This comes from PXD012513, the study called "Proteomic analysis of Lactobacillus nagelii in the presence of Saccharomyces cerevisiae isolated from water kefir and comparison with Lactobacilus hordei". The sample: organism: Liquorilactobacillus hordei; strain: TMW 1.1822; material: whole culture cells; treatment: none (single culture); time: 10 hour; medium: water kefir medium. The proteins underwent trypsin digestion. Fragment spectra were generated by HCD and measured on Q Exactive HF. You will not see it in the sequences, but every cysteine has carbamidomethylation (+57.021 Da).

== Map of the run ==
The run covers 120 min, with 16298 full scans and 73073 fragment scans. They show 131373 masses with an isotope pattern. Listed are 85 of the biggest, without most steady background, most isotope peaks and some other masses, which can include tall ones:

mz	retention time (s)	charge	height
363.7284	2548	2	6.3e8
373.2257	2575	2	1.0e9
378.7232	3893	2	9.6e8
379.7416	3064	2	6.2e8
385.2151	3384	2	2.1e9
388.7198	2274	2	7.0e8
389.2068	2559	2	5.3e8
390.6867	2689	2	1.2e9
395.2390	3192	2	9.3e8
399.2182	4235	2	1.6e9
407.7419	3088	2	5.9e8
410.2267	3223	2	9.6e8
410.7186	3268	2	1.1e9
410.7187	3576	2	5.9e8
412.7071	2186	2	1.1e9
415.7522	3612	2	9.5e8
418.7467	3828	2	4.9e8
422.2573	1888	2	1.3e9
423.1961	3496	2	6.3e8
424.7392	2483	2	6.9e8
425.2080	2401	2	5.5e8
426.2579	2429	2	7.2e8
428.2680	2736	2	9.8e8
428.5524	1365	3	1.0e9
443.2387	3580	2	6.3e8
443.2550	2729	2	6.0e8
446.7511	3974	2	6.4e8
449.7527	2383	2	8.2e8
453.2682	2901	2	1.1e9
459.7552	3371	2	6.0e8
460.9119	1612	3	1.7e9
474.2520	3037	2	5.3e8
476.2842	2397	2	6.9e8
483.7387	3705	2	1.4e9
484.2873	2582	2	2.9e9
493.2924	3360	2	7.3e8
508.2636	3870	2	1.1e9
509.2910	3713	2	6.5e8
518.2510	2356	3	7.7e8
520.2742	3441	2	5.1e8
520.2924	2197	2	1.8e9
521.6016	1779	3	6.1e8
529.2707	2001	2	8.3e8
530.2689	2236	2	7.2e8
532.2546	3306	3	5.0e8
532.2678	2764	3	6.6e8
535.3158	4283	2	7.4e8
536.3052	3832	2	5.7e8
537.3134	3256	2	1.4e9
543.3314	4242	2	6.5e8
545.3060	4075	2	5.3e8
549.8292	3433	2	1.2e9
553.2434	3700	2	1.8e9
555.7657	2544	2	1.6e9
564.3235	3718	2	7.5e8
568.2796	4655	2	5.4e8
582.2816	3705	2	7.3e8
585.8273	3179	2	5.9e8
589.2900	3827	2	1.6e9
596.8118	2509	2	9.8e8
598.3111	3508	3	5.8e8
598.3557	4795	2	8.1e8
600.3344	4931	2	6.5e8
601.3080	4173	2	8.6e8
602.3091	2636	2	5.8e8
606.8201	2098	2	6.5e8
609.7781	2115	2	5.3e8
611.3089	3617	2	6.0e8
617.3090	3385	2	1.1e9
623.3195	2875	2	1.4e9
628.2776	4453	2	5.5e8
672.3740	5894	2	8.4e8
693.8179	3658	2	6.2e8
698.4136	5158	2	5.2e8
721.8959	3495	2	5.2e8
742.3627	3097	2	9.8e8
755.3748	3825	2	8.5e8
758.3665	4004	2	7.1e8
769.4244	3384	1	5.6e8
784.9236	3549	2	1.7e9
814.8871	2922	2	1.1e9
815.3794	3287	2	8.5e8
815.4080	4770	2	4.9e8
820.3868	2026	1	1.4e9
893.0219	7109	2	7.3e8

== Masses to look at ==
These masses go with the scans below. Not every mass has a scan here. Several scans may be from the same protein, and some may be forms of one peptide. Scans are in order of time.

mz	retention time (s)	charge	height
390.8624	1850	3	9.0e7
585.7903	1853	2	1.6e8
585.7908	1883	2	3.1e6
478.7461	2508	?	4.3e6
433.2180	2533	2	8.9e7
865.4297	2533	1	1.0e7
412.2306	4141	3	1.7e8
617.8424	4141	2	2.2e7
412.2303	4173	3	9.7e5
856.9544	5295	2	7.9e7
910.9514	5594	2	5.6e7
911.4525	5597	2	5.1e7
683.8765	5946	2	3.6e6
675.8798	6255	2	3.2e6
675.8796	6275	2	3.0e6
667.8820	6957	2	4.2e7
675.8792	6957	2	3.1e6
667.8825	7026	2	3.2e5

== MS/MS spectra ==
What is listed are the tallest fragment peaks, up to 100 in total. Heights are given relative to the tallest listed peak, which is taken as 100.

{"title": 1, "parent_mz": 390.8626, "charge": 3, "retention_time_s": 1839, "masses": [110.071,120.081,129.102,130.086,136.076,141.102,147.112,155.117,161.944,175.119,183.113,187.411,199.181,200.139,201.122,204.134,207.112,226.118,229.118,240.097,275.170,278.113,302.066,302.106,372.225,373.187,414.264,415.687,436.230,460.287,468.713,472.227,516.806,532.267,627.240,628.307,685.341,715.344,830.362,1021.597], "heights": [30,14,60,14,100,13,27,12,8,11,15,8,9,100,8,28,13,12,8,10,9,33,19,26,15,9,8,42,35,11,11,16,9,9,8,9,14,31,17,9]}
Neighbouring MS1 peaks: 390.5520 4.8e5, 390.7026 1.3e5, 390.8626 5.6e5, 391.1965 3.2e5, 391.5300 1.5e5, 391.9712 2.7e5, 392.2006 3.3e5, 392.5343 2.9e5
Candidate: NIIDSSHAEGK (almost certain)
From: Phosphoenolpyruvate-protein phosphotransferase (BSQ49_08745, A0A3Q8CYZ1, Liquorilactobacillus hordei)
Fragment ions:
* 147.112 = y1
* 204.134 = y2
* 628.307 = y6
* 715.344 = y7
* 830.362 = y8
* 415.687 = y8++
* 472.227 = y9++
* 129.102 = y1-H2O
* 130.086 = y1-NH3
* 200.139 = a2
* 110.071 = immonium H

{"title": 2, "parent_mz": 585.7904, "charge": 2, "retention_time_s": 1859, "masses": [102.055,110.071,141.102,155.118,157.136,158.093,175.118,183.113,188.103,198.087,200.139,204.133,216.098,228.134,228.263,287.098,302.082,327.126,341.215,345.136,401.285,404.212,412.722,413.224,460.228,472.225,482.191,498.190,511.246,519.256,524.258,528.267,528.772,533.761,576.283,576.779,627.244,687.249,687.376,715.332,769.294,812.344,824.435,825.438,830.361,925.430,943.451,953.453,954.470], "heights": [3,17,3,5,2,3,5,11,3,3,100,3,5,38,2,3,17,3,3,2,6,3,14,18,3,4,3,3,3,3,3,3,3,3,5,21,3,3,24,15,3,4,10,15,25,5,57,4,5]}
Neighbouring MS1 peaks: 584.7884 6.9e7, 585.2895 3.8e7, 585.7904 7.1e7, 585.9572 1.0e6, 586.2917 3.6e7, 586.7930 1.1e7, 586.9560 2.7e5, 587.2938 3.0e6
The same neutral mass as scan 1, at another charge and at about the same time. Recurring here: scan 1's y2, y7, y8 and y9++.
Candidate: NIIDSSHAEGK (almost certain)
From: Phosphoenolpyruvate-protein phosphotransferase (BSQ49_08745, A0A3Q8CYZ1, Liquorilactobacillus hordei)
Fragment ions:
* 204.133 = y2
* 404.212 = y4
* 715.332 = y7
* 830.361 = y8
* 943.451 = y9
* 472.225 = y9++
* 528.772 = y10++
* 228.134 = b2
* 341.215 = b3
* 812.344 = y8-H2O
* 925.430 = y9-H2O
* 200.139 = a2
* 576.779 = prec-H2O++
* 102.055 = immonium E
* 110.071 = immonium H

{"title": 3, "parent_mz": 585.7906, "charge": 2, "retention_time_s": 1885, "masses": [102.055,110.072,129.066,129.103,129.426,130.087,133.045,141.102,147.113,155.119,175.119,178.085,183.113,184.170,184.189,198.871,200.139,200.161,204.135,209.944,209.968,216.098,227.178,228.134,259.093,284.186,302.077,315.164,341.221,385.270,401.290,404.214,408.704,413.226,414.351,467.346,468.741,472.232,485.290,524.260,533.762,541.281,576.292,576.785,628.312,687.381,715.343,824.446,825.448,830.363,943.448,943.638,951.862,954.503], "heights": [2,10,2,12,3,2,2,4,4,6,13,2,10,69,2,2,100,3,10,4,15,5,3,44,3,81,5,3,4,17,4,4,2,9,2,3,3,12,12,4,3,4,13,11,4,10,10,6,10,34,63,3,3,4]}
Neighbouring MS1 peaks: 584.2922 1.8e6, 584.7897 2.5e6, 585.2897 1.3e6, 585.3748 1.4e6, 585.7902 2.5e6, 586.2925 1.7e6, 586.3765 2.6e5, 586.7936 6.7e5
Same precursor as scan 2 and at about the same time. Recurring here: that scan's b2, b3, y2, y4, y7, y8, y9 and y9++.
Candidate: NIIDSSHAEGK (almost certain)
From: Phosphoenolpyruvate-protein phosphotransferase (BSQ49_08745, A0A3Q8CYZ1, Liquorilactobacillus hordei)
Fragment ions:
* 147.113 = y1
* 204.135 = y2
* 404.214 = y4
* 541.281 = y5
* 628.312 = y6
* 715.343 = y7
* 830.363 = y8
* 943.448 = y9
* 472.232 = y9++
* 228.134 = b2
* 341.221 = b3
* 129.103 = y1-H2O
* 130.087 = y1-NH3
* 315.164 = y3-H2O
* 200.139 = a2
* 576.785 = prec-H2O++
* 227.178 = int II
* 102.055 = immonium E
* 110.072 = immonium H

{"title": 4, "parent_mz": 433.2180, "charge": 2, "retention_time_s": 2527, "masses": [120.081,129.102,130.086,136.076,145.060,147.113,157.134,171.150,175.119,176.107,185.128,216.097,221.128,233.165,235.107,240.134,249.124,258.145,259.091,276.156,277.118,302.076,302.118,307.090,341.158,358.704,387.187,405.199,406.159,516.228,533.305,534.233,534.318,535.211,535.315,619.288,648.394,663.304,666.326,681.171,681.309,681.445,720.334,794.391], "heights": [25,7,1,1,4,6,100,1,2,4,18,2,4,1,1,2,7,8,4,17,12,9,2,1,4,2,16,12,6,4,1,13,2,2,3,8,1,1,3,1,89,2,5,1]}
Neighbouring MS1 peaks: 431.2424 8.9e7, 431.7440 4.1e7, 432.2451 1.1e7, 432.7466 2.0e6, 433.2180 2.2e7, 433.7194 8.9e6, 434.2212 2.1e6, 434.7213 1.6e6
Candidate: AIFEEEK (almost certain)
From: Phosphoenolpyruvate-protein phosphotransferase (BSQ49_08745, A0A3Q8CYZ1, Liquorilactobacillus hordei)
Fragment ions:
* 147.113 = y1
* 276.156 = y2
* 405.199 = y3
* 681.309 = y5
* 341.158 = y5++
* 794.391 = y6
* 185.128 = b2
* 129.102 = y1-H2O
* 130.086 = y1-NH3
* 258.145 = y2-H2O
* 387.187 = y3-H2O
* 516.228 = y4-H2O
* 663.304 = y5-H2O
* 157.134 = a2
* 249.124 = int FE-CO
* 259.091 = int EE
* 277.118 = int FE
* 406.159 = int FEE
* 120.081 = immonium F

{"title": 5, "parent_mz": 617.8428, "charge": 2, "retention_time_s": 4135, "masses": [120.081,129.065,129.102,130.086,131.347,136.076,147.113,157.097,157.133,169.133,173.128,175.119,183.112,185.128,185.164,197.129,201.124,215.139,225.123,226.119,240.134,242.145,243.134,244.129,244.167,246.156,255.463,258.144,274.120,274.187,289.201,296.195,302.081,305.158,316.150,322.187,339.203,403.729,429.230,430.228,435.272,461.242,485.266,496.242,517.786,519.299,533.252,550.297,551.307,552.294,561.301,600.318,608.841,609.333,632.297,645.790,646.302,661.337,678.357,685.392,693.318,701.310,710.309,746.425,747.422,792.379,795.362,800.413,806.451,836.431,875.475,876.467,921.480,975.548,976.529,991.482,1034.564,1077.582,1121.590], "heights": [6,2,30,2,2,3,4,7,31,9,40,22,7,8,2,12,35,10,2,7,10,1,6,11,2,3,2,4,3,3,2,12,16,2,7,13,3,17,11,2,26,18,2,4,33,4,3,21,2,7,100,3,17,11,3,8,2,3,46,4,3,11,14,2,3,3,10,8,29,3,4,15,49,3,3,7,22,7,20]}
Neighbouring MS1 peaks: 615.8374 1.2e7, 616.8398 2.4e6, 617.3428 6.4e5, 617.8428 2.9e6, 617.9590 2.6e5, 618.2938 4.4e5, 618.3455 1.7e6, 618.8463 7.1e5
Candidate: ISLDKQDIFR (almost certain)
From: Phosphoenolpyruvate-protein phosphotransferase (BSQ49_08745, A0A3Q8CYZ1, Liquorilactobacillus hordei)
Fragment ions:
* 175.119 = y1
* 322.187 = y2
* 435.272 = y3
* 550.297 = y4
* 678.357 = y5
* 806.451 = y6
* 403.729 = y6++
* 921.480 = y7
* 461.242 = y7++
* 1034.564 = y8
* 517.786 = y8++
* 1121.590 = y9
* 561.301 = y9++
* 201.124 = b2
* 429.230 = b4
* 685.392 = b6
* 800.413 = b7
* 305.158 = y2-NH3
* 661.337 = y5-NH3
* 552.294 = y9-H2O++
* 183.112 = b2-H2O
* 296.195 = b3-H2O
* 173.128 = a2
* 608.841 = prec-H2O++
* 609.333 = prec-NH3++
* 244.129 = int DK
* 316.150 = int SLD
* 120.081 = immonium F

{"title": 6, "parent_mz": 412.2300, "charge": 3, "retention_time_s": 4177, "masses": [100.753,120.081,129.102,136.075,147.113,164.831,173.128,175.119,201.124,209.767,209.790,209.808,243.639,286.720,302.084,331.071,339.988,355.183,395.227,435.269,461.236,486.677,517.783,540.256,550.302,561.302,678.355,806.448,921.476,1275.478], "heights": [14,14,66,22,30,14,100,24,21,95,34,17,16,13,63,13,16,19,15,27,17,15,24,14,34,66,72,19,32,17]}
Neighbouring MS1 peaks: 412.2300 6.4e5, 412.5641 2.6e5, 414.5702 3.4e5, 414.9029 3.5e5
The same neutral mass as scan 5, in a different charge state. Recurring here: scan 5's y3, y4, y5, y6, y7, y7++, y8++ and y9++.
Candidate: ISLDKQDIFR (almost certain)
From: Phosphoenolpyruvate-protein phosphotransferase (BSQ49_08745, A0A3Q8CYZ1, Liquorilactobacillus hordei)
Fragment ions:
* 175.119 = y1
* 435.269 = y3
* 550.302 = y4
* 678.355 = y5
* 806.448 = y6
* 921.476 = y7
* 461.236 = y7++
* 517.783 = y8++
* 561.302 = y9++
* 201.124 = b2
* 173.128 = a2
* 120.081 = immonium F

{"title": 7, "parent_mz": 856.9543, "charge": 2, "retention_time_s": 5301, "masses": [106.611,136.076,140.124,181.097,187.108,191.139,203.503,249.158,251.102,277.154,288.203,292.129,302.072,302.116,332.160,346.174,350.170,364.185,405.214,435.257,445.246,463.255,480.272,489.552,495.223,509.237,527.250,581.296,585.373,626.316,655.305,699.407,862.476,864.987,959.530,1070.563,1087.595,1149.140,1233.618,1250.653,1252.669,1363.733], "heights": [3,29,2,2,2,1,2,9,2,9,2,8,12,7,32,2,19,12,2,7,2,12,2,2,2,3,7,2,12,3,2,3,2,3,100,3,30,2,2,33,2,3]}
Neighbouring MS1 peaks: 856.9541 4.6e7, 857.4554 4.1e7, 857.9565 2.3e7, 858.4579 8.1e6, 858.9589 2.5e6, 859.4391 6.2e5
Candidate: VSYLYQPYNPSILR (almost certain)
From: Phosphoenolpyruvate-protein phosphotransferase (BSQ49_08745, A0A3Q8CYZ1, Liquorilactobacillus hordei)
Fragment ions:
* 288.203 = y2
* 585.373 = y5
* 699.407 = y6
* 862.476 = y7
* 959.530 = y8
* 480.272 = y8++
* 1087.595 = y9
* 1250.653 = y10
* 1363.733 = y11
* 187.108 = b2
* 350.170 = b3
* 463.255 = b4
* 626.316 = b5
* 1070.563 = y9-NH3
* 1233.618 = y10-NH3
* 332.160 = b3-H2O
* 445.246 = b4-H2O
* 435.257 = a4
* 249.158 = int YL-CO
* 251.102 = int SY
* 277.154 = int YL
* 292.129 = int YQ
* 346.174 = int SYL-H2O
* 364.185 = int SYL
* 405.214 = int LYQ
* 527.250 = int SYLY
* 136.076 = immonium Y

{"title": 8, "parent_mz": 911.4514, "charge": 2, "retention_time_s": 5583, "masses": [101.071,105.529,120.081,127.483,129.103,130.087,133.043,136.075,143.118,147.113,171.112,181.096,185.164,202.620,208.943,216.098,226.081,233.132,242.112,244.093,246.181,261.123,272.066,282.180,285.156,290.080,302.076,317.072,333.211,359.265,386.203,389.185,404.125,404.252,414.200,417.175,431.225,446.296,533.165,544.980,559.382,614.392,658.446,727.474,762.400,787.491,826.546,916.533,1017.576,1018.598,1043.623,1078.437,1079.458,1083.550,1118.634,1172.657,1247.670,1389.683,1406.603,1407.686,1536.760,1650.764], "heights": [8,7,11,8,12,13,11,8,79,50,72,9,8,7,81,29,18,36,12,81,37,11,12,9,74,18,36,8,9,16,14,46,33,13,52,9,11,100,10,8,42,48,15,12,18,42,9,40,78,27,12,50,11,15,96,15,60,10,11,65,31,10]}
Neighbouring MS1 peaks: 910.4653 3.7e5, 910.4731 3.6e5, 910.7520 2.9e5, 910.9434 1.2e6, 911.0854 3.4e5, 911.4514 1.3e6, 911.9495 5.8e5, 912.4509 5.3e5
Candidate: AVNECETTEEVISLVK at M+1 (almost certain)
From: Phosphoenolpyruvate-protein phosphotransferase (BSQ49_08745, A0A3Q8CYZ1, Liquorilactobacillus hordei)
Fragment ions:
* 147.113 = y1
* 246.181 = y2
* 359.265 = y3
* 446.296 = y4
* 559.382 = y5
* 658.446 = y6
* 787.491 = y7
* 916.533 = y8
* 1017.576 = y9
* 1118.634 = y10
* 1247.670 = y11
* 1407.686 = y12
* 1536.760 = y13
* 1650.764 = y14
* 171.112 = b2
* 285.156 = b3
* 414.200 = b4
* 129.103 = y1-H2O
* 130.087 = y1-NH3
* 1389.683 = y12-H2O
* 143.118 = a2
* 386.203 = a4
* 216.098 = int NE-CO
* 226.081 = int NE-H2O
* 244.093 = int NE
* 290.080 = int EC
* 404.125 = int NEC
* 533.165 = int NECE
* 133.043 = immonium C(cam)

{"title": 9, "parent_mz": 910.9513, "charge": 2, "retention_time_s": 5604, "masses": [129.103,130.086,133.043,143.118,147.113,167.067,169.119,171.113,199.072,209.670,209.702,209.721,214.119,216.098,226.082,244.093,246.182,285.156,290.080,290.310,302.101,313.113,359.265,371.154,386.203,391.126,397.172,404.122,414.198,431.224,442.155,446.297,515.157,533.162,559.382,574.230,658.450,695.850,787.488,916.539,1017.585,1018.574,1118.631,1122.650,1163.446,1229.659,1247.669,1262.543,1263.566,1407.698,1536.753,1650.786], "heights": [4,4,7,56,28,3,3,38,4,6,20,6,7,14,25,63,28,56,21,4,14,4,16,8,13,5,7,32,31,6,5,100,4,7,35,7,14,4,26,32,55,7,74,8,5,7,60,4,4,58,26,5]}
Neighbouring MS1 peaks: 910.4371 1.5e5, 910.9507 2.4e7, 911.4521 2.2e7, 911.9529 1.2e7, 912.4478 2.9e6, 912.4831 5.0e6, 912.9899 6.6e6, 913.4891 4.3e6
Candidate: AVNECETTEEVISLVK (almost certain)
From: Phosphoenolpyruvate-protein phosphotransferase (BSQ49_08745, A0A3Q8CYZ1, Liquorilactobacillus hordei)
Fragment ions:
* 147.113 = y1
* 246.182 = y2
* 359.265 = y3
* 446.297 = y4
* 559.382 = y5
* 658.450 = y6
* 787.488 = y7
* 916.539 = y8
* 1017.585 = y9
* 1118.631 = y10
* 1247.669 = y11
* 1407.698 = y12
* 1536.753 = y13
* 1650.786 = y14
* 171.113 = b2
* 285.156 = b3
* 414.198 = b4
* 574.230 = b5
* 1163.446 = b10
* 129.103 = y1-H2O
* 130.086 = y1-NH3
* 1229.659 = y11-H2O
* 695.850 = y12-NH3++
* 397.172 = b4-NH3
* 143.118 = a2
* 386.203 = a4
* 214.119 = int VN
* 216.098 = int NE-CO
* 226.082 = int NE-H2O
* 244.093 = int NE
* 290.080 = int EC
* 391.126 = int CET
* 404.122 = int NEC
* 533.162 = int NECE
* 133.043 = immonium C(cam)

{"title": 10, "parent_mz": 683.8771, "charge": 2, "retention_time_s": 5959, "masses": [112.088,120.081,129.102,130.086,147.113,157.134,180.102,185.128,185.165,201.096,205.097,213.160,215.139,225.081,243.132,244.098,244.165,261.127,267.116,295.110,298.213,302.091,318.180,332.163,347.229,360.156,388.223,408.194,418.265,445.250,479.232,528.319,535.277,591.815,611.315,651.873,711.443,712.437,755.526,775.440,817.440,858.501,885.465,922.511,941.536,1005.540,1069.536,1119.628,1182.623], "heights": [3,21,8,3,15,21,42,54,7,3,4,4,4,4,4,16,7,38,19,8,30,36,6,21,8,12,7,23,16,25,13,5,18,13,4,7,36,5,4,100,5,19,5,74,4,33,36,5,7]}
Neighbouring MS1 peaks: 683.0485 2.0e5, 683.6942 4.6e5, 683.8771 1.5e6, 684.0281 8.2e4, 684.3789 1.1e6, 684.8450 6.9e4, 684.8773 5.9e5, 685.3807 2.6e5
Candidate: LAIM[+15.9949]FPM[+15.9949]IATVK (almost certain)
From: Phosphoenolpyruvate-protein phosphotransferase (BSQ49_08745, A0A3Q8CYZ1, Liquorilactobacillus hordei)
Fragment ions:
* 147.113 = y1
* 347.229 = y3
* 418.265 = y4
* 775.440 = y7
* 388.223 = y7++
* 922.511 = y8
* 1069.536 = y9
* 535.277 = y9++
* 1182.623 = y10
* 591.815 = y10++
* 185.128 = b2
* 298.213 = b3
* 445.250 = b4
* 129.102 = y1-H2O
* 130.086 = y1-NH3
* 711.443 = y7-CH4SO
* 1005.540 = y9-CH4SO
* 528.319 = b5-CH4SO
* 157.134 = a2
* 261.127 = int IM[+15.9949]
* 267.116 = int M[+15.9949]F-CO
* 295.110 = int M[+15.9949]F
* 332.163 = int AIM[+15.9949]
* 408.194 = int IM[+15.9949]F
* 479.232 = int AIM[+15.9949]F
* 120.081 = immonium F

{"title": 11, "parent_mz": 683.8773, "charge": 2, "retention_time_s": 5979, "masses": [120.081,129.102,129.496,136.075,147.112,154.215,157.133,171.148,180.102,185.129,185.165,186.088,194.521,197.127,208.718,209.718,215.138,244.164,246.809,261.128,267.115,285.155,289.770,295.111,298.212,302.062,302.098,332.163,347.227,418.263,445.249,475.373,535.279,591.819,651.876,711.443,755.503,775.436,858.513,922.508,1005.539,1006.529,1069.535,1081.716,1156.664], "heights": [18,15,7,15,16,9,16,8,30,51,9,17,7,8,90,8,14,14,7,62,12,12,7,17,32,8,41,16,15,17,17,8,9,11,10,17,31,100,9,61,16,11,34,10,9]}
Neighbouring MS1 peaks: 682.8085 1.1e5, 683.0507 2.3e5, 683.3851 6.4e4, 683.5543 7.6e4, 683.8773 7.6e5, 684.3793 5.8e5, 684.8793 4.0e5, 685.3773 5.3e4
Same precursor as scan 10 and at about the same time. The peaks in common include that scan's y1, y3, y4, y7, y8, y9, y9++ and y10++.
Candidate: LAIM[+15.9949]FPM[+15.9949]IATVK (almost certain)
From: Phosphoenolpyruvate-protein phosphotransferase (BSQ49_08745, A0A3Q8CYZ1, Liquorilactobacillus hordei)
Fragment ions:
* 147.112 = y1
* 347.227 = y3
* 418.263 = y4
* 775.436 = y7
* 922.508 = y8
* 1069.535 = y9
* 535.279 = y9++
* 591.819 = y10++
* 185.129 = b2
* 298.212 = b3
* 445.249 = b4
* 129.102 = y1-H2O
* 711.443 = y7-CH4SO
* 858.513 = y8-CH4SO
* 1005.539 = y9-CH4SO
* 157.133 = a2
* 651.876 = prec-CH4SO++
* 261.128 = int IM[+15.9949]
* 267.115 = int M[+15.9949]F-CO
* 295.111 = int M[+15.9949]F
* 332.163 = int AIM[+15.9949]
* 120.081 = immonium F

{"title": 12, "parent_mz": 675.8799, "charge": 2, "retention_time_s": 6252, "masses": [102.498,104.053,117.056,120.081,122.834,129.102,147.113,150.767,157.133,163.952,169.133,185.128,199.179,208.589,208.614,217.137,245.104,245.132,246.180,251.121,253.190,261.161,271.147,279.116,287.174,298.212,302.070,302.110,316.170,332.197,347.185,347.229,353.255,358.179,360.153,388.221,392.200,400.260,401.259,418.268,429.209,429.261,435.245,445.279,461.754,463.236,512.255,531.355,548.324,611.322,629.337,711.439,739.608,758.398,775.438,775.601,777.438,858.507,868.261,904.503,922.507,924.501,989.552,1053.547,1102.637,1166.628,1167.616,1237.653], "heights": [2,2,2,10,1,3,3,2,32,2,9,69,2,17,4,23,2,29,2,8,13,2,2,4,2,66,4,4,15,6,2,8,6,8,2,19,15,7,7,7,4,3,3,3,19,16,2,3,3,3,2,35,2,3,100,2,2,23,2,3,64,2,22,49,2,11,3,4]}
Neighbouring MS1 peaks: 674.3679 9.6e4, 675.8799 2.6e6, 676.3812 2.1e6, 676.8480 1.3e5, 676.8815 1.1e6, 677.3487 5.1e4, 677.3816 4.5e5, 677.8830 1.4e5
Against scan 10, the neutral mass is about 15.99 Da lighter. Recurring here: scan 10's b2, b3, y1, y3, y4, y7, y7++ and y8. Shifted by that mass: scan 10's b4 to 429.261, y9 to 1053.547, y10 to 1166.628.
Candidate: LAIMFPM[+15.9949]IATVK (almost certain)
From: Phosphoenolpyruvate-protein phosphotransferase (BSQ49_08745, A0A3Q8CYZ1, Liquorilactobacillus hordei)
Fragment ions:
* 147.113 = y1
* 246.180 = y2
* 347.229 = y3
* 418.268 = y4
* 531.355 = y5
* 775.438 = y7
* 388.221 = y7++
* 922.507 = y8
* 461.754 = y8++
* 1053.547 = y9
* 1166.628 = y10
* 1237.653 = y11
* 185.128 = b2
* 298.212 = b3
* 429.261 = b4
* 129.102 = y1-H2O
* 400.260 = y4-H2O
* 711.439 = y7-CH4SO
* 858.507 = y8-CH4SO
* 904.503 = y8-H2O
* 989.552 = y9-CH4SO
* 1102.637 = y10-CH4SO
* 157.133 = a2
* 401.259 = a4
* 217.137 = int IM-CO
* 245.132 = int IM
* 251.121 = int MF-CO
* 279.116 = int MF
* 316.170 = int AIM
* 358.179 = int PM[+15.9949]I
* 392.200 = int IMF
* 463.236 = int AIMF
* 104.053 = immonium M
* 120.081 = immonium F

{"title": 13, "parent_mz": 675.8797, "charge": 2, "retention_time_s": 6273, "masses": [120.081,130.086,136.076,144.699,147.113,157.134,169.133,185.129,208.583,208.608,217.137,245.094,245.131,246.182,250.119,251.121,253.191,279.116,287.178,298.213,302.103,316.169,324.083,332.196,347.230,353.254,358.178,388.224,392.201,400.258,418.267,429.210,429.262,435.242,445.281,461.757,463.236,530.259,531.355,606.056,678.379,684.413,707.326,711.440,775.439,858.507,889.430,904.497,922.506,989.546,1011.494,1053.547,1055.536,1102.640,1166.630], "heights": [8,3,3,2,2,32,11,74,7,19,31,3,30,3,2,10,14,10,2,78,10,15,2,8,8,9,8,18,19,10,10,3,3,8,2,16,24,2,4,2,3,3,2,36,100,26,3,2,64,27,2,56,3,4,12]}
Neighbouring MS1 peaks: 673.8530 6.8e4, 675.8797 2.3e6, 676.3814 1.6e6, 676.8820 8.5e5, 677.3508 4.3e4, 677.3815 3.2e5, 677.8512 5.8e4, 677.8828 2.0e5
Same precursor as scan 12 and at about the same time. The peaks in common include scan 12's y4, y5, y7, y7++, y8, y8++, y9 and y10.
Candidate: LAIMFPM[+15.9949]IATVK (almost certain)
From: Phosphoenolpyruvate-protein phosphotransferase (BSQ49_08745, A0A3Q8CYZ1, Liquorilactobacillus hordei)
Fragment ions:
* 147.113 = y1
* 246.182 = y2
* 347.230 = y3
* 418.267 = y4
* 531.355 = y5
* 775.439 = y7
* 388.224 = y7++
* 922.506 = y8
* 461.757 = y8++
* 1053.547 = y9
* 1166.630 = y10
* 185.129 = b2
* 298.213 = b3
* 130.086 = y1-NH3
* 400.258 = y4-H2O
* 711.440 = y7-CH4SO
* 858.507 = y8-CH4SO
* 904.497 = y8-H2O
* 989.546 = y9-CH4SO
* 1102.640 = y10-CH4SO
* 157.134 = a2
* 217.137 = int IM-CO
* 245.094 = int PM[+15.9949]
* 245.131 = int IM
* 251.121 = int MF-CO
* 279.116 = int MF
* 316.169 = int AIM
* 358.178 = int PM[+15.9949]I
* 392.201 = int IMF
* 463.236 = int AIMF
* 120.081 = immonium F

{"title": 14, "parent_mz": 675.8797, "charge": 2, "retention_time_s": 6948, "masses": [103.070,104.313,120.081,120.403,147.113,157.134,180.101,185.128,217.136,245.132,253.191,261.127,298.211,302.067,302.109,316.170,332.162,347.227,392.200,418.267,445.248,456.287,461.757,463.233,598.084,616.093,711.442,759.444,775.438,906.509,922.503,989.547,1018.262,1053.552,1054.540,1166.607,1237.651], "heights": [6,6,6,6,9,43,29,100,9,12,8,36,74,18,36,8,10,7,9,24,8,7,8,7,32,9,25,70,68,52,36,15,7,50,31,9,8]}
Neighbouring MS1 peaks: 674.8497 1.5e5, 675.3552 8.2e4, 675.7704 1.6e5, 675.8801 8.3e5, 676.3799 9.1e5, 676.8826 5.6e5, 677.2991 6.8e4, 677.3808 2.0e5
Same precursor as scan 13, but 11 min later. Recurring here: scan 13's b3, y1, y3, y4, y7, y8, y8++ and y9.
Candidate: LAIMFPM[+15.9949]IATVK (about even) or LAIM[+15.9949]FPMIATVK (about even)
From: Phosphoenolpyruvate-protein phosphotransferase (BSQ49_08745, A0A3Q8CYZ1, Liquorilactobacillus hordei)
Fragment ions for the first candidate:
* 147.113 = y1
* 347.227 = y3
* 418.267 = y4
* 775.438 = y7
* 922.503 = y8
* 461.757 = y8++
* 1053.552 = y9
* 1237.651 = y11
* 185.128 = b2
* 298.211 = b3
* 711.442 = y7-CH4SO
* 989.547 = y9-CH4SO
* 157.134 = a2
* 217.136 = int IM-CO
* 245.132 = int IM
* 261.127 = int M[+15.9949]I
* 316.170 = int AIM
* 332.162 = int M[+15.9949]IA
* 392.200 = int IMF
* 463.233 = int AIMF
* 120.081 = immonium F

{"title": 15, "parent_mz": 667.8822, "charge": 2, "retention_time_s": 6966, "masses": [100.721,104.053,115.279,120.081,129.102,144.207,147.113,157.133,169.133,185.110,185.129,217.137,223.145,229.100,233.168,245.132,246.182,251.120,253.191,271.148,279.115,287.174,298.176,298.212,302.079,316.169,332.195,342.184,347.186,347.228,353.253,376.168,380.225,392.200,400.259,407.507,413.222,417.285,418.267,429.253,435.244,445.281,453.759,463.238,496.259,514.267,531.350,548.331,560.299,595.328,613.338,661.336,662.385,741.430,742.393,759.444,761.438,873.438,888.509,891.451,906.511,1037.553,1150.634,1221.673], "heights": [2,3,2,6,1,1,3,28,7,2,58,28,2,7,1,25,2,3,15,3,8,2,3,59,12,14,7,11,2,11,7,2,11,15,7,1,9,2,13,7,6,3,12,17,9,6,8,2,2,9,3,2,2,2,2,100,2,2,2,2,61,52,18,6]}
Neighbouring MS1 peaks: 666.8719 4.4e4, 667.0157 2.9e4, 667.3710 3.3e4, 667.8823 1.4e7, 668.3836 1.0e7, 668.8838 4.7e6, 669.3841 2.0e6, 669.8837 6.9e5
Against scan 13, this peptide measures about 15.99 Da lighter. Shared peaks include that scan's b2, b3, y1, y2, y3, y4 and y5. Shifted by that mass, divided by the ion's charge: that scan's y7 to 759.444, y7++ to 380.225, y8 to 906.511, y8++ to 453.759, y9 to 1037.553.
Candidate: LAIMFPMIATVK (almost certain)
From: Phosphoenolpyruvate-protein phosphotransferase (BSQ49_08745, A0A3Q8CYZ1, Liquorilactobacillus hordei)
Fragment ions:
* 147.113 = y1
* 246.182 = y2
* 347.228 = y3
* 418.267 = y4
* 531.350 = y5
* 662.385 = y6
* 759.444 = y7
* 380.225 = y7++
* 906.511 = y8
* 453.759 = y8++
* 1037.553 = y9
* 1150.634 = y10
* 1221.673 = y11
* 185.129 = b2
* 298.212 = b3
* 429.253 = b4
* 129.102 = y1-H2O
* 400.259 = y4-H2O
* 741.430 = y7-H2O
* 888.509 = y8-H2O
* 157.133 = a2
* 217.137 = int IM-CO
* 229.100 = int PM
* 245.132 = int IM
* 251.120 = int MF-CO
* 279.115 = int MF
* 316.169 = int AIM
* 342.184 = int PMI
* 376.168 = int MFP
* 392.200 = int IMF
* 413.222 = int PMIA
* 463.238 = int AIMF
* 514.267 = int PMIAT
* 613.338 = int PMIATV
* 104.053 = immonium M
* 120.081 = immonium F

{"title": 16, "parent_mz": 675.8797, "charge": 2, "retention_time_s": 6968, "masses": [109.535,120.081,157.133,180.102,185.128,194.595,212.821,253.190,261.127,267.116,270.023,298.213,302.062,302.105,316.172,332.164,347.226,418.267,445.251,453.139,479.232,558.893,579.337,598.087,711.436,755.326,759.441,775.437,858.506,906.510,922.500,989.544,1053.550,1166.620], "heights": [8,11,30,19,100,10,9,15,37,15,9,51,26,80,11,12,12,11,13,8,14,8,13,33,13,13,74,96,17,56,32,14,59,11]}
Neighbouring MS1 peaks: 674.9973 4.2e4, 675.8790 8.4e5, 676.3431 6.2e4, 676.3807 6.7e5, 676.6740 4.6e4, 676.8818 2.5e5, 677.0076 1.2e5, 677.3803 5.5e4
The same precursor as scan 13, but 12 min later. A modification may sit on another residue here, which would move the fragments between the two sites. Shared peaks include that scan's b2, b3, y3, y4, y9 and y10.
Candidate: LAIM[+15.9949]FPMIATVK (highly likely) or LAIMFPM[+15.9949]IATVK (less likely)
From: Phosphoenolpyruvate-protein phosphotransferase (BSQ49_08745, A0A3Q8CYZ1, Liquorilactobacillus hordei)
Fragment ions for the first candidate:
* 347.226 = y3
* 418.267 = y4
* 759.441 = y7
* 906.510 = y8
* 1053.550 = y9
* 1166.620 = y10
* 185.128 = b2
* 298.213 = b3
* 445.251 = b4
* 989.544 = y9-CH4SO
* 157.133 = a2
* 261.127 = int IM[+15.9949]
* 332.164 = int AIM[+15.9949]
* 479.232 = int AIM[+15.9949]F
* 120.081 = immonium F

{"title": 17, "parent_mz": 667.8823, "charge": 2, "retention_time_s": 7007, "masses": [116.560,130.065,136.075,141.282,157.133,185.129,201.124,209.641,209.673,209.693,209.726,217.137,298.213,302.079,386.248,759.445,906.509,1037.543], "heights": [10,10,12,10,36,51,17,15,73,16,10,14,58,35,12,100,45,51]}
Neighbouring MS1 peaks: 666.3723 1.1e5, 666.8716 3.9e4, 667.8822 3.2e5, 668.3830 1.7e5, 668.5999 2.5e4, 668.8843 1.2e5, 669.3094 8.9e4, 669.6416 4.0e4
Same precursor as scan 15. The peaks in common include that scan's b2, b3, y7 and y8.
Candidate: LAIMFPMIATVK (highly likely)
From: Phosphoenolpyruvate-protein phosphotransferase (BSQ49_08745, A0A3Q8CYZ1, Liquorilactobacillus hordei)
Fragment ions:
* 759.445 = y7
* 906.509 = y8
* 185.129 = b2
* 298.213 = b3
* 157.133 = a2
* 201.124 = int TV

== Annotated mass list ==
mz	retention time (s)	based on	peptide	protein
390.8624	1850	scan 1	NIIDSSHAEGK	Phosphoenolpyruvate-protein phosphotransferase (A0A3Q8CYZ1)
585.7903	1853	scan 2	NIIDSSHAEGK	Phosphoenolpyruvate-protein phosphotransferase (A0A3Q8CYZ1)
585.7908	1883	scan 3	NIIDSSHAEGK	Phosphoenolpyruvate-protein phosphotransferase (A0A3Q8CYZ1)
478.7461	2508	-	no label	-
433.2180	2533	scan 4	AIFEEEK	Phosphoenolpyruvate-protein phosphotransferase (A0A3Q8CYZ1)
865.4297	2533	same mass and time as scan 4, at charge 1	AIFEEEK	Phosphoenolpyruvate-protein phosphotransferase (A0A3Q8CYZ1)
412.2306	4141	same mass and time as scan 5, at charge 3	ISLDKQDIFR	Phosphoenolpyruvate-protein phosphotransferase (A0A3Q8CYZ1)
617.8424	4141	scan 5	ISLDKQDIFR	Phosphoenolpyruvate-protein phosphotransferase (A0A3Q8CYZ1)
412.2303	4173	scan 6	ISLDKQDIFR	Phosphoenolpyruvate-protein phosphotransferase (A0A3Q8CYZ1)
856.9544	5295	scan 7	VSYLYQPYNPSILR	Phosphoenolpyruvate-protein phosphotransferase (A0A3Q8CYZ1)
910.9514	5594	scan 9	AVNECETTEEVISLVK	Phosphoenolpyruvate-protein phosphotransferase (A0A3Q8CYZ1)
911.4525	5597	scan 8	AVNECETTEEVISLVK at M+1	Phosphoenolpyruvate-protein phosphotransferase (A0A3Q8CYZ1)
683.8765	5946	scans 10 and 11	LAIM[+15.9949]FPM[+15.9949]IATVK	Phosphoenolpyruvate-protein phosphotransferase (A0A3Q8CYZ1)
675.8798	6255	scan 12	LAIMFPM[+15.9949]IATVK	Phosphoenolpyruvate-protein phosphotransferase (A0A3Q8CYZ1)
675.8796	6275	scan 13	LAIMFPM[+15.9949]IATVK	Phosphoenolpyruvate-protein phosphotransferase (A0A3Q8CYZ1)
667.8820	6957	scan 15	LAIMFPMIATVK	Phosphoenolpyruvate-protein phosphotransferase (A0A3Q8CYZ1)
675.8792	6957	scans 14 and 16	LAIM[+15.9949]FPMIATVK (site uncertain)	Phosphoenolpyruvate-protein phosphotransferase (A0A3Q8CYZ1)
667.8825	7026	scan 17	LAIMFPMIATVK	Phosphoenolpyruvate-protein phosphotransferase (A0A3Q8CYZ1)

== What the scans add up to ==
- Scans 1, 2, 3, 4, 5, 6, 7, 8, 9, 10, 11, 12, 13, 14, 15, 16 and 17: 6 peptides of Phosphoenolpyruvate-protein phosphotransferase (BSQ49_08745, A0A3Q8CYZ1, Liquorilactobacillus hordei). These scans cover residues 364-373, 388-399, 406-412, 472-485, 489-499 and 554-569 of its 573 residues.